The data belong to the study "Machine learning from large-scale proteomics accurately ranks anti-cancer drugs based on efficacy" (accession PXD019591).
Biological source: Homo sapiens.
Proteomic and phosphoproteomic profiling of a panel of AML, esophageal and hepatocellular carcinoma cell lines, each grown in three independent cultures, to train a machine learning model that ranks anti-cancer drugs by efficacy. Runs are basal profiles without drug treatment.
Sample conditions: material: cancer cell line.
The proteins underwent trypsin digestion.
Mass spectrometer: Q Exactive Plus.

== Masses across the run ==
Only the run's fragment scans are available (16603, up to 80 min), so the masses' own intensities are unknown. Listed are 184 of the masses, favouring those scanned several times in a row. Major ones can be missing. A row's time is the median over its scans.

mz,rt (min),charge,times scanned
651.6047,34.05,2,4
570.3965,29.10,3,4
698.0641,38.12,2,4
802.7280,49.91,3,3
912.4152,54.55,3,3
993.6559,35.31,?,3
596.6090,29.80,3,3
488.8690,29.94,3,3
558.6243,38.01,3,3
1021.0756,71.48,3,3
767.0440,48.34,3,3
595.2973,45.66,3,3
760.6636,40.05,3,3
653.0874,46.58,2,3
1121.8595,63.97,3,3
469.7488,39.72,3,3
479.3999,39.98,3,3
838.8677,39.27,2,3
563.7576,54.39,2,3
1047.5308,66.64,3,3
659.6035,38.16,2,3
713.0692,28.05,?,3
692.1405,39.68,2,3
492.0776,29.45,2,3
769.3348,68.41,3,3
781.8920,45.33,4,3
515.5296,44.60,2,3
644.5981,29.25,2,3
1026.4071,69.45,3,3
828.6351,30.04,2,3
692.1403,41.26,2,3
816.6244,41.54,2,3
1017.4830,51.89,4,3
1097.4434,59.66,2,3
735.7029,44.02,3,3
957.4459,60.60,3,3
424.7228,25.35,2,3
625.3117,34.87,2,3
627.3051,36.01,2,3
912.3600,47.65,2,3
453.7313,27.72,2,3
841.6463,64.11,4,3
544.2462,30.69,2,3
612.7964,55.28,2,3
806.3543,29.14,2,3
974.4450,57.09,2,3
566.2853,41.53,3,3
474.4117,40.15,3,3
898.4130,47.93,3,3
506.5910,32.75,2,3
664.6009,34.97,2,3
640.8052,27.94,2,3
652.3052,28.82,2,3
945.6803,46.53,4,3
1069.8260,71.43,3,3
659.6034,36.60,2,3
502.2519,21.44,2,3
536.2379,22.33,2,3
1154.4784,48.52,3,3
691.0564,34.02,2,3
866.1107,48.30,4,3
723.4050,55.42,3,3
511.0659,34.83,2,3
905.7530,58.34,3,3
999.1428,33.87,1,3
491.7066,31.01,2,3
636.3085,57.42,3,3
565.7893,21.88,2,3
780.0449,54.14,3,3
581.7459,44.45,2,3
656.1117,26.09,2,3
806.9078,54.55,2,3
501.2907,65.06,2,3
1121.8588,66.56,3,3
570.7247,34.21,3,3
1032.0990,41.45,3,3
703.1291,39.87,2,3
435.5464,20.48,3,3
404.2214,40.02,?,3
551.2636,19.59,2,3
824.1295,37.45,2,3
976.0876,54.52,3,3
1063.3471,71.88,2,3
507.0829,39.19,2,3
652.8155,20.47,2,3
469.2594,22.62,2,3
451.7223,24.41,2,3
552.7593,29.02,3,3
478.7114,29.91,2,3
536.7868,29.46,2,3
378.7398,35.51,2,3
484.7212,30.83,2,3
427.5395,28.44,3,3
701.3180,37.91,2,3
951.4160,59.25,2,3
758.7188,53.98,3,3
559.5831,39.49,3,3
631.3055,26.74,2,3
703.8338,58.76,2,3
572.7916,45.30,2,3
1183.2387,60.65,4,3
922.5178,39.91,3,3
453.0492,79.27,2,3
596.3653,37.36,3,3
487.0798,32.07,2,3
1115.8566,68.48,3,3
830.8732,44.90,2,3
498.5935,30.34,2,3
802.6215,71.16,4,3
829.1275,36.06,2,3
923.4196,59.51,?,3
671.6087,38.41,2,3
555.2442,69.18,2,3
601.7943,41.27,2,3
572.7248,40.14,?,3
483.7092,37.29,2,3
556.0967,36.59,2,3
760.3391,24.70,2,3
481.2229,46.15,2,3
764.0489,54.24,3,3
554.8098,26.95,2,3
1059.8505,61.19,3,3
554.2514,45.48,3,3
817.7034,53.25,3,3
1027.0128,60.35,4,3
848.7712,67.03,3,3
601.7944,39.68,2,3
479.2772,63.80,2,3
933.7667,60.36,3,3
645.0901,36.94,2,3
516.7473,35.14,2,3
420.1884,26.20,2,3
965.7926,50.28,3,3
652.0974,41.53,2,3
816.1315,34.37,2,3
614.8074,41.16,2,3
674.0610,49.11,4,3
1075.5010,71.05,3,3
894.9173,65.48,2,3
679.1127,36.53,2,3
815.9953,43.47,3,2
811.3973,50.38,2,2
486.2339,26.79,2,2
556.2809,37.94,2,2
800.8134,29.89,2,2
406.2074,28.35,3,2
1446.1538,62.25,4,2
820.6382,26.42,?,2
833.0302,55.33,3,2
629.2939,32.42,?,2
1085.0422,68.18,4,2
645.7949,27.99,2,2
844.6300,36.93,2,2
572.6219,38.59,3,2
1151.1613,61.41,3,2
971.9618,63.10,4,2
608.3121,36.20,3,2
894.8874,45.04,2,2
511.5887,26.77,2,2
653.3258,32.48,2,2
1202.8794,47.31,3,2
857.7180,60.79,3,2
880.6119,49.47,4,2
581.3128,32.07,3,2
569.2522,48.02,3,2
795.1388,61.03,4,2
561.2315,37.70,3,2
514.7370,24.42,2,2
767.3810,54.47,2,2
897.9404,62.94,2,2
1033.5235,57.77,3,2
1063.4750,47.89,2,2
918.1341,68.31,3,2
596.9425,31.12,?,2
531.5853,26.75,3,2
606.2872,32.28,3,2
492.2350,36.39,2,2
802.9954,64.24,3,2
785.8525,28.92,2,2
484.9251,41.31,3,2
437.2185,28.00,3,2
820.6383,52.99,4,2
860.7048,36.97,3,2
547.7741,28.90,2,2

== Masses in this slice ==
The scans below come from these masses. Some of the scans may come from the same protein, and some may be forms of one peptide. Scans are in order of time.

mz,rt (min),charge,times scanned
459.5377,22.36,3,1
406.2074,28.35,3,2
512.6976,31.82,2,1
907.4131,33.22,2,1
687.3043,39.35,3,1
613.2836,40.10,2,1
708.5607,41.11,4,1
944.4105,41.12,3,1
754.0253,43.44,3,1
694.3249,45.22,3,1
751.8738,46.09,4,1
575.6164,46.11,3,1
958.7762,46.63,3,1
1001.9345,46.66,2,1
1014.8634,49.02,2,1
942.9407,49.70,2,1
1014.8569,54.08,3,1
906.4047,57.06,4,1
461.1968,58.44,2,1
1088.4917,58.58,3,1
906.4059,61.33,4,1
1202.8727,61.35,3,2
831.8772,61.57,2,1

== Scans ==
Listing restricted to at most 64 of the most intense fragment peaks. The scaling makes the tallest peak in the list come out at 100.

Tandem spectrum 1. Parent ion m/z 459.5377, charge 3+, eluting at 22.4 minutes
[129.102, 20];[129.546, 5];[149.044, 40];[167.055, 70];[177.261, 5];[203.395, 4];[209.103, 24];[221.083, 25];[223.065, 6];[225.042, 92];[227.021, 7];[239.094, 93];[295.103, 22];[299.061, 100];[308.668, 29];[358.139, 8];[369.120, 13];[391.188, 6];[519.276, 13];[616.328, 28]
Hits:
* AHT(ph)FSHPPSSTK (tentative, 45%)
* AHTFS(ph)HPPSSTK (tentative, 45%)
Source protein: TBC1 domain family member 4 (TBC1D4, O60343)
Identified fragments (first sequence): {"519.276": "y5", "616.328": "y6 +P", "308.668": "y6^2+", "209.103": "b2 +AH", "129.102": "y1-18"}

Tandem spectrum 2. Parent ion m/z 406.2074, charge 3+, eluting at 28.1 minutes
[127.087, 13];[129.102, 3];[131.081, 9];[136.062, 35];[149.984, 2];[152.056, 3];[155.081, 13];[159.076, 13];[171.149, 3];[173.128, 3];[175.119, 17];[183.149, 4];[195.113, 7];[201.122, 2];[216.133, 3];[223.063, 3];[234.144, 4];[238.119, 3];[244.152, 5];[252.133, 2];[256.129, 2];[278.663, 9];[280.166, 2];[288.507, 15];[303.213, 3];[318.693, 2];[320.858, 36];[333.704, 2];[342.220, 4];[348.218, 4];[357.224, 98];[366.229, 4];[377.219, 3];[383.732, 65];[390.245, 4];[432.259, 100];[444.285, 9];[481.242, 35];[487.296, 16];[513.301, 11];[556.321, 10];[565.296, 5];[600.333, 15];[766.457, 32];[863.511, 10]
Hits:
* TGPPPIS(ph)PSKR (confident, 99%)
Source protein: Transcription cofactor vestigial-like protein 4 (VGLL4, Q14135)
Identified fragments: {"175.119": "y1 +R", "303.213": "y2 +K", "390.245": "y3 +S", "487.296": "y4 +P", "244.152": "y4^2+", "481.242": "y8^2+", "159.076": "b2 +TG", "256.129": "b3 +P", "556.321": "y5-98", "278.663": "y5-98^2+", "766.457": "y7-98", "383.732": "y7-98^2+", "863.511": "y8-98", "432.259": "y8-98^2+", "238.119": "b3-18", "131.081": "a2", "127.087": "internal GP-28", "155.081": "internal GP", "195.113": "internal PP", "216.133": "internal SK", "252.133": "internal GPP"}

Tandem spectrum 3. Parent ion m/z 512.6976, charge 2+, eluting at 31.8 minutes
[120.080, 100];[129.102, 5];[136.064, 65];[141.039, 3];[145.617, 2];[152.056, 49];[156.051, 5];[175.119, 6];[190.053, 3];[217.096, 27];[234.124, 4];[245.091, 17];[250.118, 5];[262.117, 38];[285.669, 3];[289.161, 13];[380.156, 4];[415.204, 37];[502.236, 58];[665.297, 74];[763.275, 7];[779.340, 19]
Hits:
* FNYSGS(ph)GGR (fairly confident, 85%)
* FNYS(ph)GSGGR (doubtful, 10%)
Source protein: Interleukin enhancer-binding factor 3 (ILF3, Q12906)
Identified fragments (first sequence): {"175.119": "y1 +R", "289.161": "y3 +GG", "763.275": "y7", "262.117": "b2 +FN", "415.204": "y5-98", "502.236": "y6-98", "665.297": "y7-98", "779.340": "y8-98", "245.091": "b2-17", "234.124": "a2", "120.080": "imm F"}

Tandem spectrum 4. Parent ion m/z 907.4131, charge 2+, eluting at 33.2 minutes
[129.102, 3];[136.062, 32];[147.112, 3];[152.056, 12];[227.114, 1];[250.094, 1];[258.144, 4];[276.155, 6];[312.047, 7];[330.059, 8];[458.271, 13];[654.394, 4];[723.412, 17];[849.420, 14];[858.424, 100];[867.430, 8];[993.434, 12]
Hits:
* SRLTPVS(ph)PESSSTEEK (fairly confident, 90%)
Source protein: Sequestosome-1 (SQSTM1, Q13501)
Identified fragments: {"147.112": "y1 +K", "276.155": "y2 +E", "993.434": "y9", "458.271": "b4", "654.394": "b6 +PV", "129.102": "y1-18", "258.144": "y2-18", "227.114": "b2-17", "723.412": "b7-98", "858.424": "p-98^2+"}

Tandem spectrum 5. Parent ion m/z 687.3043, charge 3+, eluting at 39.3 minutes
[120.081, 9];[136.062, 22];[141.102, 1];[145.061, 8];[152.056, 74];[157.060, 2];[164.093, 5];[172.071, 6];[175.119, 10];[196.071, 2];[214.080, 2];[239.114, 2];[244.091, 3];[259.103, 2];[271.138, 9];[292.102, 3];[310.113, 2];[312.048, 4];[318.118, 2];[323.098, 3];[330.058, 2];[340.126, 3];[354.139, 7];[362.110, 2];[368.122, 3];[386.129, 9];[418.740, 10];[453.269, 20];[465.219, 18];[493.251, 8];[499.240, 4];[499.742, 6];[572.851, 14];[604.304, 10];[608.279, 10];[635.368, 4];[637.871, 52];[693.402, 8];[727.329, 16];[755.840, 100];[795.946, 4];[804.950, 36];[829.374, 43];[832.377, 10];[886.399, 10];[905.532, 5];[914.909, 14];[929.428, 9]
Hits:
* GST(ph)HRIPWSLAS(ph)HGHTR (doubtful, 25%)
* GSTHRIPWS(ph)LAS(ph)HGHTR (doubtful, 15%)
* GST(ph)HRIPWSLASHGHT(ph)R (doubtful, 10%)
* GS(ph)THRIPWSLAS(ph)HGHTR (doubtful, 10%)
Source protein: GRB2-associated-binding protein 4 (GAB4, Q2WGN9), if the peptide is right
Identified fragments (first sequence): {"175.119": "y1 +R", "145.061": "b2 +GS", "829.374": "b7", "608.279": "b10^2+ +WSL"}

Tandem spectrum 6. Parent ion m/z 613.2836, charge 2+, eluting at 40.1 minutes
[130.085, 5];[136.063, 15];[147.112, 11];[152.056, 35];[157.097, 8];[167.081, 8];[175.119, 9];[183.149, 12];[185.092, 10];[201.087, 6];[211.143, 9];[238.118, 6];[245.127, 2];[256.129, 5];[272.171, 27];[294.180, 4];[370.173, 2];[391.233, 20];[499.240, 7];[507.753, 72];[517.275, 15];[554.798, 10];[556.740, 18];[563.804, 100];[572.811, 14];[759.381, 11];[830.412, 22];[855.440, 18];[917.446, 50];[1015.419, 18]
Hits:
* LPSANQGS(ph)PFK (confident, 99%)
Source protein: N-acetyltransferase ESCO2 (ESCO2, Q56NI9)
Identified fragments: {"147.112": "y1 +K", "294.180": "y2 +F", "391.233": "y3 +P", "1015.419": "y9", "556.740": "y10^2+ +P", "211.143": "b2 +LP", "130.085": "y1-17", "517.275": "y5-98", "759.381": "y7-98", "830.412": "y8-98", "917.446": "y9-98", "507.753": "y10-98^2+", "183.149": "a2", "157.097": "internal PS-28", "167.081": "internal PS-18", "185.092": "internal PS", "238.118": "internal PSA-18", "245.127": "internal PF", "256.129": "internal PSA", "370.173": "internal PSAN"}

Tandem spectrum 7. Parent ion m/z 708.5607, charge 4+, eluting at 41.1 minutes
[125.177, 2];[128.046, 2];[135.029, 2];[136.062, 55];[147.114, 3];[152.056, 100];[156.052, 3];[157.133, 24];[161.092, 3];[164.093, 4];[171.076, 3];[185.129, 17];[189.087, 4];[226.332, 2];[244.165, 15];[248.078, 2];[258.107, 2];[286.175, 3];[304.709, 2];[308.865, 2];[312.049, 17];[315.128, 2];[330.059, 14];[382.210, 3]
Hits:
* LATSSASSQSHTFISSVESEC(cam)HSS(ph)PK (doubtful, 20%)
* LATSSASSQSHTFISSVESEC(cam)HS(ph)SPK (doubtful, 5%)
Source protein: Serine/threonine-protein kinase greatwall (MASTL, Q96GX5), if the peptide is right
Identified fragments (first sequence): {"147.114": "y1 +K", "244.165": "y2 +P", "185.129": "b2 +LA", "286.175": "b3 +T", "157.133": "a2"}

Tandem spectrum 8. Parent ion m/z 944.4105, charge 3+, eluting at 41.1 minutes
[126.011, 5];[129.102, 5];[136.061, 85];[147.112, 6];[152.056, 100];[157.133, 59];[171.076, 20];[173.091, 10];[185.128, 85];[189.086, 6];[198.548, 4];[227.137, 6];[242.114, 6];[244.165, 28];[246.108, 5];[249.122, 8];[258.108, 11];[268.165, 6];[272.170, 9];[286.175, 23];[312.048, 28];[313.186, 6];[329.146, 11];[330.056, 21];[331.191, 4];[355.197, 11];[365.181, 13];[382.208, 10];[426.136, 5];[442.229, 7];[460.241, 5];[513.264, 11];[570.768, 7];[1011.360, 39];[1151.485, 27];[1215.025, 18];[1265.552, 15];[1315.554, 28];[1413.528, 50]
Hits:
* LATSSASSQSHTFISSVESEC(cam)HSS(ph)PK (leaning, 65%)
* LATSSASSQSHTFISSVESEC(cam)HS(ph)SPK (doubtful, 15%)
* LATSSASSQSHTFISSVES(ph)EC(cam)HSSPK (doubtful, 5%)
Source protein: Serine/threonine-protein kinase greatwall (MASTL, Q96GX5)
Identified fragments (first sequence): {"147.112": "y1 +K", "244.165": "y2 +P", "1011.360": "y8", "1413.528": "y12", "185.128": "b2 +LA", "286.175": "b3 +T", "460.241": "b5 +SS", "129.102": "y1-18", "227.137": "y2-17", "313.186": "y3-98", "1315.554": "y12-98", "268.165": "b3-18", "355.197": "b4-18", "442.229": "b5-18", "513.264": "b6-18", "570.768": "b12-18^2+", "157.133": "a2", "171.076": "internal TS-18", "173.091": "internal AT", "189.086": "internal TS", "246.108": "internal SSA", "249.122": "internal TF"}

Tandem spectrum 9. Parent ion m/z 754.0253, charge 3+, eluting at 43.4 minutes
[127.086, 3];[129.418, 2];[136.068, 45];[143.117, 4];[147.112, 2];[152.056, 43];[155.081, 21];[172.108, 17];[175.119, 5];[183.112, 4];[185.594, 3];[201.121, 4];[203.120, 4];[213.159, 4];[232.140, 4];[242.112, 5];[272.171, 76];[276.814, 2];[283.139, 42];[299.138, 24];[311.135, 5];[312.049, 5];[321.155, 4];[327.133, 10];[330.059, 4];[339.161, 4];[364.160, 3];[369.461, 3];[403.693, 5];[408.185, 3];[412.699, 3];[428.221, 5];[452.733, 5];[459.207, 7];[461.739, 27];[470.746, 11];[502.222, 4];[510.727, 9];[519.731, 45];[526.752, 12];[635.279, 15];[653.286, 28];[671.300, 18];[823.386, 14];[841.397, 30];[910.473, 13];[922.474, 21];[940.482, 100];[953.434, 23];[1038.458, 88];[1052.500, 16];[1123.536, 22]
Hits:
* VAPGPSSGSTPGQVPGSSALSS(ph)PR (leaning, 75%)
* VAPGPSSGSTPGQVPGSSALS(ph)SPR (doubtful, 10%)
Source protein: Neuron navigator 1 (NAV1, Q8NEY1)
Identified fragments (first sequence): {"175.119": "y1 +R", "272.171": "y2 +P", "1038.458": "y10", "519.731": "y10^2+", "841.397": "b10", "1123.536": "b13 +PGQ", "428.221": "y4-98", "940.482": "y10-98", "470.746": "y10-98^2+", "510.727": "y10-18^2+", "653.286": "y13-17^2+", "823.386": "b10-18", "143.117": "a2", "127.086": "internal PG-28", "155.081": "internal PG", "183.112": "internal LS-18", "201.121": "internal LS", "242.112": "internal GPS", "283.139": "internal PGQ"}

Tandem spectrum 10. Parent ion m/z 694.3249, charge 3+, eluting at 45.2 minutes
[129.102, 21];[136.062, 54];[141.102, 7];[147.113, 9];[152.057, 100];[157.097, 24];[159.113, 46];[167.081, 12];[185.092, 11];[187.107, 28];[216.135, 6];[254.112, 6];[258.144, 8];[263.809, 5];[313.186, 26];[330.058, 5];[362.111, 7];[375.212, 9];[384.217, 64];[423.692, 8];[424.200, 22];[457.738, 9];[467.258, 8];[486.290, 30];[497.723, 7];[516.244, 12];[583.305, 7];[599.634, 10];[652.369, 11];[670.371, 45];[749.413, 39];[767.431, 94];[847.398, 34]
Hits:
* VSPSKS(ph)PSLSPS(ph)PPSPLEK (doubtful, 15%)
* VSPSKSPSLS(ph)PSPPS(ph)PLEK (doubtful, 15%)
* VSPSKS(ph)PSLSPSPPS(ph)PLEK (doubtful, 15%)
* VSPSKSPSLS(ph)PS(ph)PPSPLEK (doubtful, 10%)
Source protein: Microtubule-associated protein 1B (MAP1B, P46821), if the peptide is right
Identified fragments (first sequence): {"147.113": "y1 +K", "486.290": "y4 +PLE", "670.371": "y6 +PS", "767.431": "y7 +P", "384.217": "y7^2+", "516.244": "y9^2+ +PS(ph)", "187.107": "b2 +VS", "129.102": "y1-18", "258.144": "y2-18", "652.369": "y6-18", "749.413": "y7-18", "375.212": "y7-18^2+", "467.258": "y9-98^2+", "159.113": "a2", "157.097": "internal SP-28", "167.081": "internal SP-18", "185.092": "internal SP", "216.135": "internal SK", "313.186": "internal PSK", "362.111": "internal PS(ph)P"}

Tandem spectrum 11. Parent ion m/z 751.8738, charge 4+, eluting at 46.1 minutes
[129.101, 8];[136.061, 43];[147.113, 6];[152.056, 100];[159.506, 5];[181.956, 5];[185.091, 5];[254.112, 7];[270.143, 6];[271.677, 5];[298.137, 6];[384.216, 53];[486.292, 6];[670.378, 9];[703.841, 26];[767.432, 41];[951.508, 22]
Hits:
* DSISAVSSEKVSPSKSPSLS(ph)PSPPSPLEK (doubtful, 20%)
* DSISAVSSEKVS(ph)PSKSPSLSPSPPSPLEK (doubtful, 10%)
* DSISAVSSEKVSPSKS(ph)PSLSPSPPSPLEK (doubtful, 10%)
Source protein: Microtubule-associated protein 1B (MAP1B, P46821), if the peptide is right
Identified fragments (first sequence): {"147.113": "y1 +K", "486.292": "y4 +PLE", "670.378": "y6 +PS", "767.432": "y7 +P", "384.216": "y7^2+", "951.508": "y9 +PS", "129.101": "y1-18", "298.137": "b3-18", "185.091": "internal SP"}

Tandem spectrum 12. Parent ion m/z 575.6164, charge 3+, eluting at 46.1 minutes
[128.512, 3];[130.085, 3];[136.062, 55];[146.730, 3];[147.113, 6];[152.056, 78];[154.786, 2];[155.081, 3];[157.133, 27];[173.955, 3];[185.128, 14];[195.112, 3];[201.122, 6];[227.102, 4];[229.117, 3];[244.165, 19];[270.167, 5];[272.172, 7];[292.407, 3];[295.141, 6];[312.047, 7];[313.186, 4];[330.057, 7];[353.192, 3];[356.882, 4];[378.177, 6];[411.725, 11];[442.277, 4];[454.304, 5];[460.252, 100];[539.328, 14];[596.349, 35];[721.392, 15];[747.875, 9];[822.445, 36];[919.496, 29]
Hits:
* ALQTS(ph)PQPPEGPGLPR (leaning, 80%)
* ALQT(ph)SPQPPEGPGLPR (doubtful, 20%)
Source protein: Inositol hexakisphosphate and diphosphoinositol-pentakisphosphate kinase 1 (PPIP5K1, Q6PFW1)
Identified fragments (first sequence): {"272.172": "y2 +PR", "442.277": "y4 +GL", "539.328": "y5 +P", "270.167": "y5^2+", "596.349": "y6 +G", "822.445": "y8 +PE", "411.725": "y8^2+", "919.496": "y9 +P", "460.252": "y9^2+", "185.128": "b2 +AL", "313.186": "b3 +Q", "157.133": "a2", "155.081": "internal GP", "195.112": "internal PP", "227.102": "internal PE"}

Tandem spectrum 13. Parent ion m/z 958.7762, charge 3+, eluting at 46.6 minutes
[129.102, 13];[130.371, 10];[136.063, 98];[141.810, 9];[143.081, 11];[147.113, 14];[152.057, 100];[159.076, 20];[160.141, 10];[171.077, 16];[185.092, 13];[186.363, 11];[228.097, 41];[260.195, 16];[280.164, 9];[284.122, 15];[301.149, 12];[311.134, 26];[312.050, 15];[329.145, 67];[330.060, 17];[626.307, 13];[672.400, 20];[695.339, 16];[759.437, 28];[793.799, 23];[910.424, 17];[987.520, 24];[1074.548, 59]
Hits:
* TGS(ph)TPSIASTHSELSTYSNNSGNAAVIK (doubtful, 20%)
* TGSTPSIASTHSELS(ph)TYSNNSGNAAVIK (doubtful, 15%)
* TGSTPSIASTHS(ph)ELSTYSNNSGNAAVIK (doubtful, 15%)
* TGST(ph)PSIASTHSELSTYSNNSGNAAVIK (doubtful, 10%)
Source protein: Microtubule-associated tumor suppressor 1 (MTUS1, Q9ULD2), if the peptide is right
Identified fragments (first sequence): {"147.113": "y1 +K", "260.195": "y2 +I", "672.400": "y7", "759.437": "y8 +S", "987.520": "y10 +NN", "1074.548": "y11 +S", "159.076": "b2 +TG", "129.102": "y1-18", "228.097": "b3-98", "329.145": "b4-98", "626.307": "b7-98", "143.081": "internal AA", "185.092": "internal PS"}

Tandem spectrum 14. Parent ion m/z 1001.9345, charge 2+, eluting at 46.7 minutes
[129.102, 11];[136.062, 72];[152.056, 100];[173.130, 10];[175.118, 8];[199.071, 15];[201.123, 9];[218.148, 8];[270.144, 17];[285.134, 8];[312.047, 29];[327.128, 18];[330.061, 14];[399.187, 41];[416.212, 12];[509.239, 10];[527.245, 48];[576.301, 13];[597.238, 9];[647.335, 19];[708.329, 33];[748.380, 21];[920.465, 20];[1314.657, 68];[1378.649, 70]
Hits:
* SLS(ph)EQPVM(ox)DTATATEQAK (fairly confident, 85%)
* S(ph)LSEQPVM(ox)DTATATEQAK (doubtful, 15%)
Source protein: Negative elongation factor E (NELFE, P18615)
Identified fragments (first sequence): {"218.148": "y2 +AK", "576.301": "y5 +TEQ", "647.335": "y6 +A", "748.380": "y7 +T", "920.465": "y9 +TA", "1378.649": "y13", "201.123": "b2 +SL", "129.102": "y1-18", "509.239": "y10-18^2+", "1314.657": "y13-64", "270.144": "b3-98", "399.187": "b4-98", "527.245": "b5-98", "173.130": "a2"}

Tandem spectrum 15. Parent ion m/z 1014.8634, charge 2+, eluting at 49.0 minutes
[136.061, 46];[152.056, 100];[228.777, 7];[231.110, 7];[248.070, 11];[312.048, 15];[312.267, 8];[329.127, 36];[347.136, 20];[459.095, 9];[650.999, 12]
Hits:
* C(cam)SVC(cam)PDYDLC(cam)S(ph)VC(cam)EGK (doubtful, 35%)
* C(cam)SVC(cam)PDY(ph)DLC(cam)SVC(cam)EGK (doubtful, 25%)
Source protein: Sequestosome-1 (SQSTM1, Q13501), if the peptide is right
Identified fragments (first sequence): {"248.070": "b2 +C(cam)S", "347.136": "b3 +V", "329.127": "b3-18"}

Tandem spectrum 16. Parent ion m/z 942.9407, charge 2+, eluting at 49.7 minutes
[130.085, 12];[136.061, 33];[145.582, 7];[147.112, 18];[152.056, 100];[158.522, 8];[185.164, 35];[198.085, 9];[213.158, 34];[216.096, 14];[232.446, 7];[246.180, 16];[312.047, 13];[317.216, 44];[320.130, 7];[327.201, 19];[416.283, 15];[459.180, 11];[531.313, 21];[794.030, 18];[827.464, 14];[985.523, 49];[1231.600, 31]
Hits:
* LVNTQDMSAS(ph)QVDVAVK (fairly confident, 90%)
* LVNTQDMS(ph)ASQVDVAVK (doubtful, 10%)
Source protein: Mismatch repair endonuclease PMS2 (PMS2, P54278)
Identified fragments (first sequence): {"147.112": "y1 +K", "246.180": "y2 +V", "317.216": "y3 +A", "416.283": "y4 +V", "531.313": "y5 +D", "213.158": "b2 +LV", "327.201": "b3 +N", "130.085": "y1-17", "827.464": "y8-98", "985.523": "y10-98", "1231.600": "y12-98", "185.164": "a2", "198.085": "internal NT-18", "216.096": "internal NT", "459.180": "internal NTQD"}

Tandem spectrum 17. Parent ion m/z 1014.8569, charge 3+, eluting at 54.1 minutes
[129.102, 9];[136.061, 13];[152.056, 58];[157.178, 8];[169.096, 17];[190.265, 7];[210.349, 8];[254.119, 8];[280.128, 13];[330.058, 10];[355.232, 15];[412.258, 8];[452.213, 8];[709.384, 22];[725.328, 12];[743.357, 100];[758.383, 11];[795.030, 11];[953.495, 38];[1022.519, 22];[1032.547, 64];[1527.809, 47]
Hits:
* (pyro)-QAPAPTVIRDPPSITPAVKS(ph)PLPGPSEEK (tentative, 60%)
Source protein: Chromatin assembly factor 1 subunit B (CHAF1B, Q13112), if the peptide is right
Identified fragments: {"743.357": "y7", "953.495": "y9 +PL", "758.383": "y14^2+", "280.128": "b3 +(pyro)-QAP", "1032.547": "b10", "1527.809": "b15", "129.102": "y1-18", "1022.519": "y10-98", "709.384": "y14-98^2+", "169.096": "internal AP"}

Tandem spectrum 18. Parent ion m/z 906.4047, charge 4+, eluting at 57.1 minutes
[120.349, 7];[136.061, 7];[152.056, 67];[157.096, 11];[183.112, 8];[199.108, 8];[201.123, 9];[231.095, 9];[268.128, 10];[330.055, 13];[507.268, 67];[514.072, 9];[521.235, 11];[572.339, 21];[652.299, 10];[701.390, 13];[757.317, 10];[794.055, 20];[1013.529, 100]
Hits:
* EVDPS(ph)TGELQSLQM(ox)PESEGPSSLDPSQEGPTGLK (doubtful, 15%)
* EVDPSTGELQSLQM(ox)PESEGPSS(ph)LDPSQEGPTGLK (doubtful, 10%)
* EVDPSTGELQS(ph)LQM(ox)PESEGPSSLDPSQEGPTGLK (doubtful, 10%)
* EVDPSTGELQSLQM(ox)PES(ph)EGPSSLDPSQEGPTGLK (doubtful, 10%)
Source protein: Sequestosome-1 (SQSTM1, Q13501), if the peptide is right
Identified fragments (first sequence): {"572.339": "y6", "701.390": "y7 +E", "1013.529": "y10 +PSQ", "507.268": "y10^2+", "201.123": "a2", "199.108": "internal PT"}

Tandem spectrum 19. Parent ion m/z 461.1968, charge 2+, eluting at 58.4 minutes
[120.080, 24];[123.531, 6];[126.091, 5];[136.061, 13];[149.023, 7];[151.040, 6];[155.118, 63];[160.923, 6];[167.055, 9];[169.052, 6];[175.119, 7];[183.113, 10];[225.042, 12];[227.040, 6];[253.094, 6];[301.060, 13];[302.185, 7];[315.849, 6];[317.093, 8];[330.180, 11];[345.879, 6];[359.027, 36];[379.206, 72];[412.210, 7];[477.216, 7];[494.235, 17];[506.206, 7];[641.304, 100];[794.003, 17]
Hits:
* S(ph)IFDGFR (confident, 99%)
Source protein: UBX domain-containing protein 7 (UBXN7, O94888)
Identified fragments: {"175.119": "y1 +R", "379.206": "y3 +GF", "494.235": "y4 +D", "641.304": "y5 +F", "477.216": "y4-17", "183.113": "b2-98", "330.180": "b3-98", "253.094": "a2", "412.210": "p-98^2+", "120.080": "imm F"}

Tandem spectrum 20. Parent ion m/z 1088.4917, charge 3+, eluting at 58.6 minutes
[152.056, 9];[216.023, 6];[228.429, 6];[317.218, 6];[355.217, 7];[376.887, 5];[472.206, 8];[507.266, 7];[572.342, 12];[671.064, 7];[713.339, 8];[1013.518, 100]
Hits:
* PSTGELQS(ph)LQMPESEGPSSLDPSQEGPTGLK (doubtful, 15%)
* PSTGELQSLQMPESEGPSS(ph)LDPSQEGPTGLK (doubtful, 15%)
* PSTGELQSLQMPES(ph)EGPSSLDPSQEGPTGLK (doubtful, 10%)
* PSTGELQSLQMPESEGPS(ph)SLDPSQEGPTGLK (doubtful, 10%)
Source protein: Sequestosome-1 (SQSTM1, Q13501), if the peptide is right
Identified fragments (first sequence): {"317.218": "y3 +GLK", "572.342": "y6 +GPT", "1013.518": "y10", "507.266": "y10^2+", "472.206": "b5", "713.339": "b7 +LQ"}

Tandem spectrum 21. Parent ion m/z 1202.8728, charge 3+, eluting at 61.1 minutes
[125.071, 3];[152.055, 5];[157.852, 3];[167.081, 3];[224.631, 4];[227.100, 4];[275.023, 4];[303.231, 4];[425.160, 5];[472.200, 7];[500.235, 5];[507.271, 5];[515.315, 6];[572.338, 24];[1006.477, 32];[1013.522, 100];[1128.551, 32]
Hits:
* EVDPS(ph)TGELQSLQMPESEGPSSLDPSQEGPTGLK (doubtful, 20%)
* EVDPSTGELQS(ph)LQMPESEGPSSLDPSQEGPTGLK (doubtful, 20%)
* EVDPST(ph)GELQSLQMPESEGPSSLDPSQEGPTGLK (doubtful, 15%)
Source protein: Sequestosome-1 (SQSTM1, Q13501), if the peptide is right
Identified fragments (first sequence): {"515.315": "y5", "572.338": "y6 +G", "1013.522": "y10", "507.271": "y10^2+", "1128.551": "y11 +D", "1006.477": "y20^2+", "227.100": "internal PE", "500.235": "internal PSSLD"}

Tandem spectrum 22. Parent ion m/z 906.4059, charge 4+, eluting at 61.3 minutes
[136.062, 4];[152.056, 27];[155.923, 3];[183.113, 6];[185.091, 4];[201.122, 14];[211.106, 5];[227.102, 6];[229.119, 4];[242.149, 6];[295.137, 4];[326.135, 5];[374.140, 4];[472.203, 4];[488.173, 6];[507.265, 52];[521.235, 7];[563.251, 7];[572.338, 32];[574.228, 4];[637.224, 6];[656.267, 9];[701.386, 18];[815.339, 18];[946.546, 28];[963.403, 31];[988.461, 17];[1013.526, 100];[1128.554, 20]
Hits:
* EVDPSTGELQS(ph)LQM(ox)PESEGPSSLDPSQEGPTGLK (doubtful, 20%)
* EVDPSTGELQSLQM(ox)PES(ph)EGPSSLDPSQEGPTGLK (doubtful, 15%)
* EVDPSTGELQSLQM(ox)PESEGPS(ph)SLDPSQEGPTGLK (doubtful, 10%)
* EVDPSTGELQSLQM(ox)PESEGPSS(ph)LDPSQEGPTGLK (doubtful, 10%)
Source protein: Sequestosome-1 (SQSTM1, Q13501), if the peptide is right
Identified fragments (first sequence): {"572.338": "y6", "701.386": "y7 +E", "1013.526": "y10 +PSQ", "507.265": "y10^2+", "1128.554": "y11 +D", "229.119": "b2 +EV", "815.339": "b8", "211.106": "b2-18", "326.135": "b3-18", "201.122": "a2", "185.091": "internal PS", "227.102": "internal PE", "242.149": "internal LQ", "374.140": "internal M(ox)PE", "472.203": "internal PSTGE"}

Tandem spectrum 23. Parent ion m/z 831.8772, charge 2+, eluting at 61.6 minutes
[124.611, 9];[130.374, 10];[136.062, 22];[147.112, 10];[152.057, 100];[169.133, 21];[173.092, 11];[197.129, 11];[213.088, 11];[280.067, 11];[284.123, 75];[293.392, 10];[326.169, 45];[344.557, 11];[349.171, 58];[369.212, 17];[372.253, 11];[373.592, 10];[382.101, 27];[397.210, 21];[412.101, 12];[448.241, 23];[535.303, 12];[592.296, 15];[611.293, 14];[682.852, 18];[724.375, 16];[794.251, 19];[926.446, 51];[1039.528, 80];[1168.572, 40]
Hits:
* AET(ph)LELSDLYVSDK (confident, 99%)
Source protein: EH domain-binding protein 1 (EHBP1, Q8NDI1)
Identified fragments: {"147.112": "y1 +K", "349.171": "y3 +SD", "448.241": "y4 +V", "926.446": "y8", "1039.528": "y9 +L", "1168.572": "y10 +E", "382.101": "b3 +AET(ph)", "682.852": "y12-98^2+", "284.123": "b3-98", "397.210": "b4-98", "173.092": "a2"}

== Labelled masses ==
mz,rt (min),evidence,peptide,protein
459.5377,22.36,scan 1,AHT(ph)FSHPPSSTK (site uncertain),TBC1D4
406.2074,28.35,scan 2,TGPPPIS(ph)PSKR,VGLL4
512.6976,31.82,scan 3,FNYSGS(ph)GGR (site uncertain),ILF3
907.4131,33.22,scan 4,SRLTPVS(ph)PESSSTEEK,SQSTM1
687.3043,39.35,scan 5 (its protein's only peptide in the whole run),GST(ph)HRIPWSLAS(ph)HGHTR (only a guess),"GAB4, if the peptide is right (rests on one peptide)"
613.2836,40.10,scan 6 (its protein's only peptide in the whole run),LPSANQGS(ph)PFK,ESCO2 (rests on one peptide)
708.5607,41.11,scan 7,LATSSASSQSHTFISSVESEC(cam)HSS(ph)PK (only a guess),"MASTL, if the peptide is right"
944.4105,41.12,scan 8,LATSSASSQSHTFISSVESEC(cam)HSS(ph)PK (site uncertain),MASTL
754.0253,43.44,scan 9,VAPGPSSGSTPGQVPGSSALSS(ph)PR (site uncertain),NAV1
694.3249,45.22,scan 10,VSPSKS(ph)PSLSPS(ph)PPSPLEK (only a guess),"MAP1B, if the peptide is right"
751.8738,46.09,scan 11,DSISAVSSEKVSPSKSPSLS(ph)PSPPSPLEK (only a guess),"MAP1B, if the peptide is right"
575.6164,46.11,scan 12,ALQTS(ph)PQPPEGPGLPR (site uncertain),PPIP5K1
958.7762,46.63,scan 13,TGS(ph)TPSIASTHSELSTYSNNSGNAAVIK (only a guess),"MTUS1, if the peptide is right"
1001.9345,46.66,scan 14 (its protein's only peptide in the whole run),SLS(ph)EQPVM(ox)DTATATEQAK (site uncertain),NELFE (rests on one peptide)
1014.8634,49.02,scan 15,C(cam)SVC(cam)PDYDLC(cam)S(ph)VC(cam)EGK (only a guess),"SQSTM1, if the peptide is right"
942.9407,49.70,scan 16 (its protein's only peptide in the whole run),LVNTQDMSAS(ph)QVDVAVK (site uncertain),PMS2 (rests on one peptide)
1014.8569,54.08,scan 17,(pyro)-QAPAPTVIRDPPSITPAVKS(ph)PLPGPSEEK (uncertain),"CHAF1B, if the peptide is right"
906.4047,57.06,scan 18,EVDPS(ph)TGELQSLQM(ox)PESEGPSSLDPSQEGPTGLK (only a guess),"SQSTM1, if the peptide is right"
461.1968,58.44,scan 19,S(ph)IFDGFR,UBXN7
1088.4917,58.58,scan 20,PSTGELQS(ph)LQMPESEGPSSLDPSQEGPTGLK (only a guess),"SQSTM1, if the peptide is right"
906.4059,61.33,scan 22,EVDPSTGELQS(ph)LQM(ox)PESEGPSSLDPSQEGPTGLK (only a guess),"SQSTM1, if the peptide is right"
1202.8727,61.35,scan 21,EVDPS(ph)TGELQSLQMPESEGPSSLDPSQEGPTGLK (only a guess),"SQSTM1, if the peptide is right"
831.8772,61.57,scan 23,AET(ph)LELSDLYVSDK,EHBP1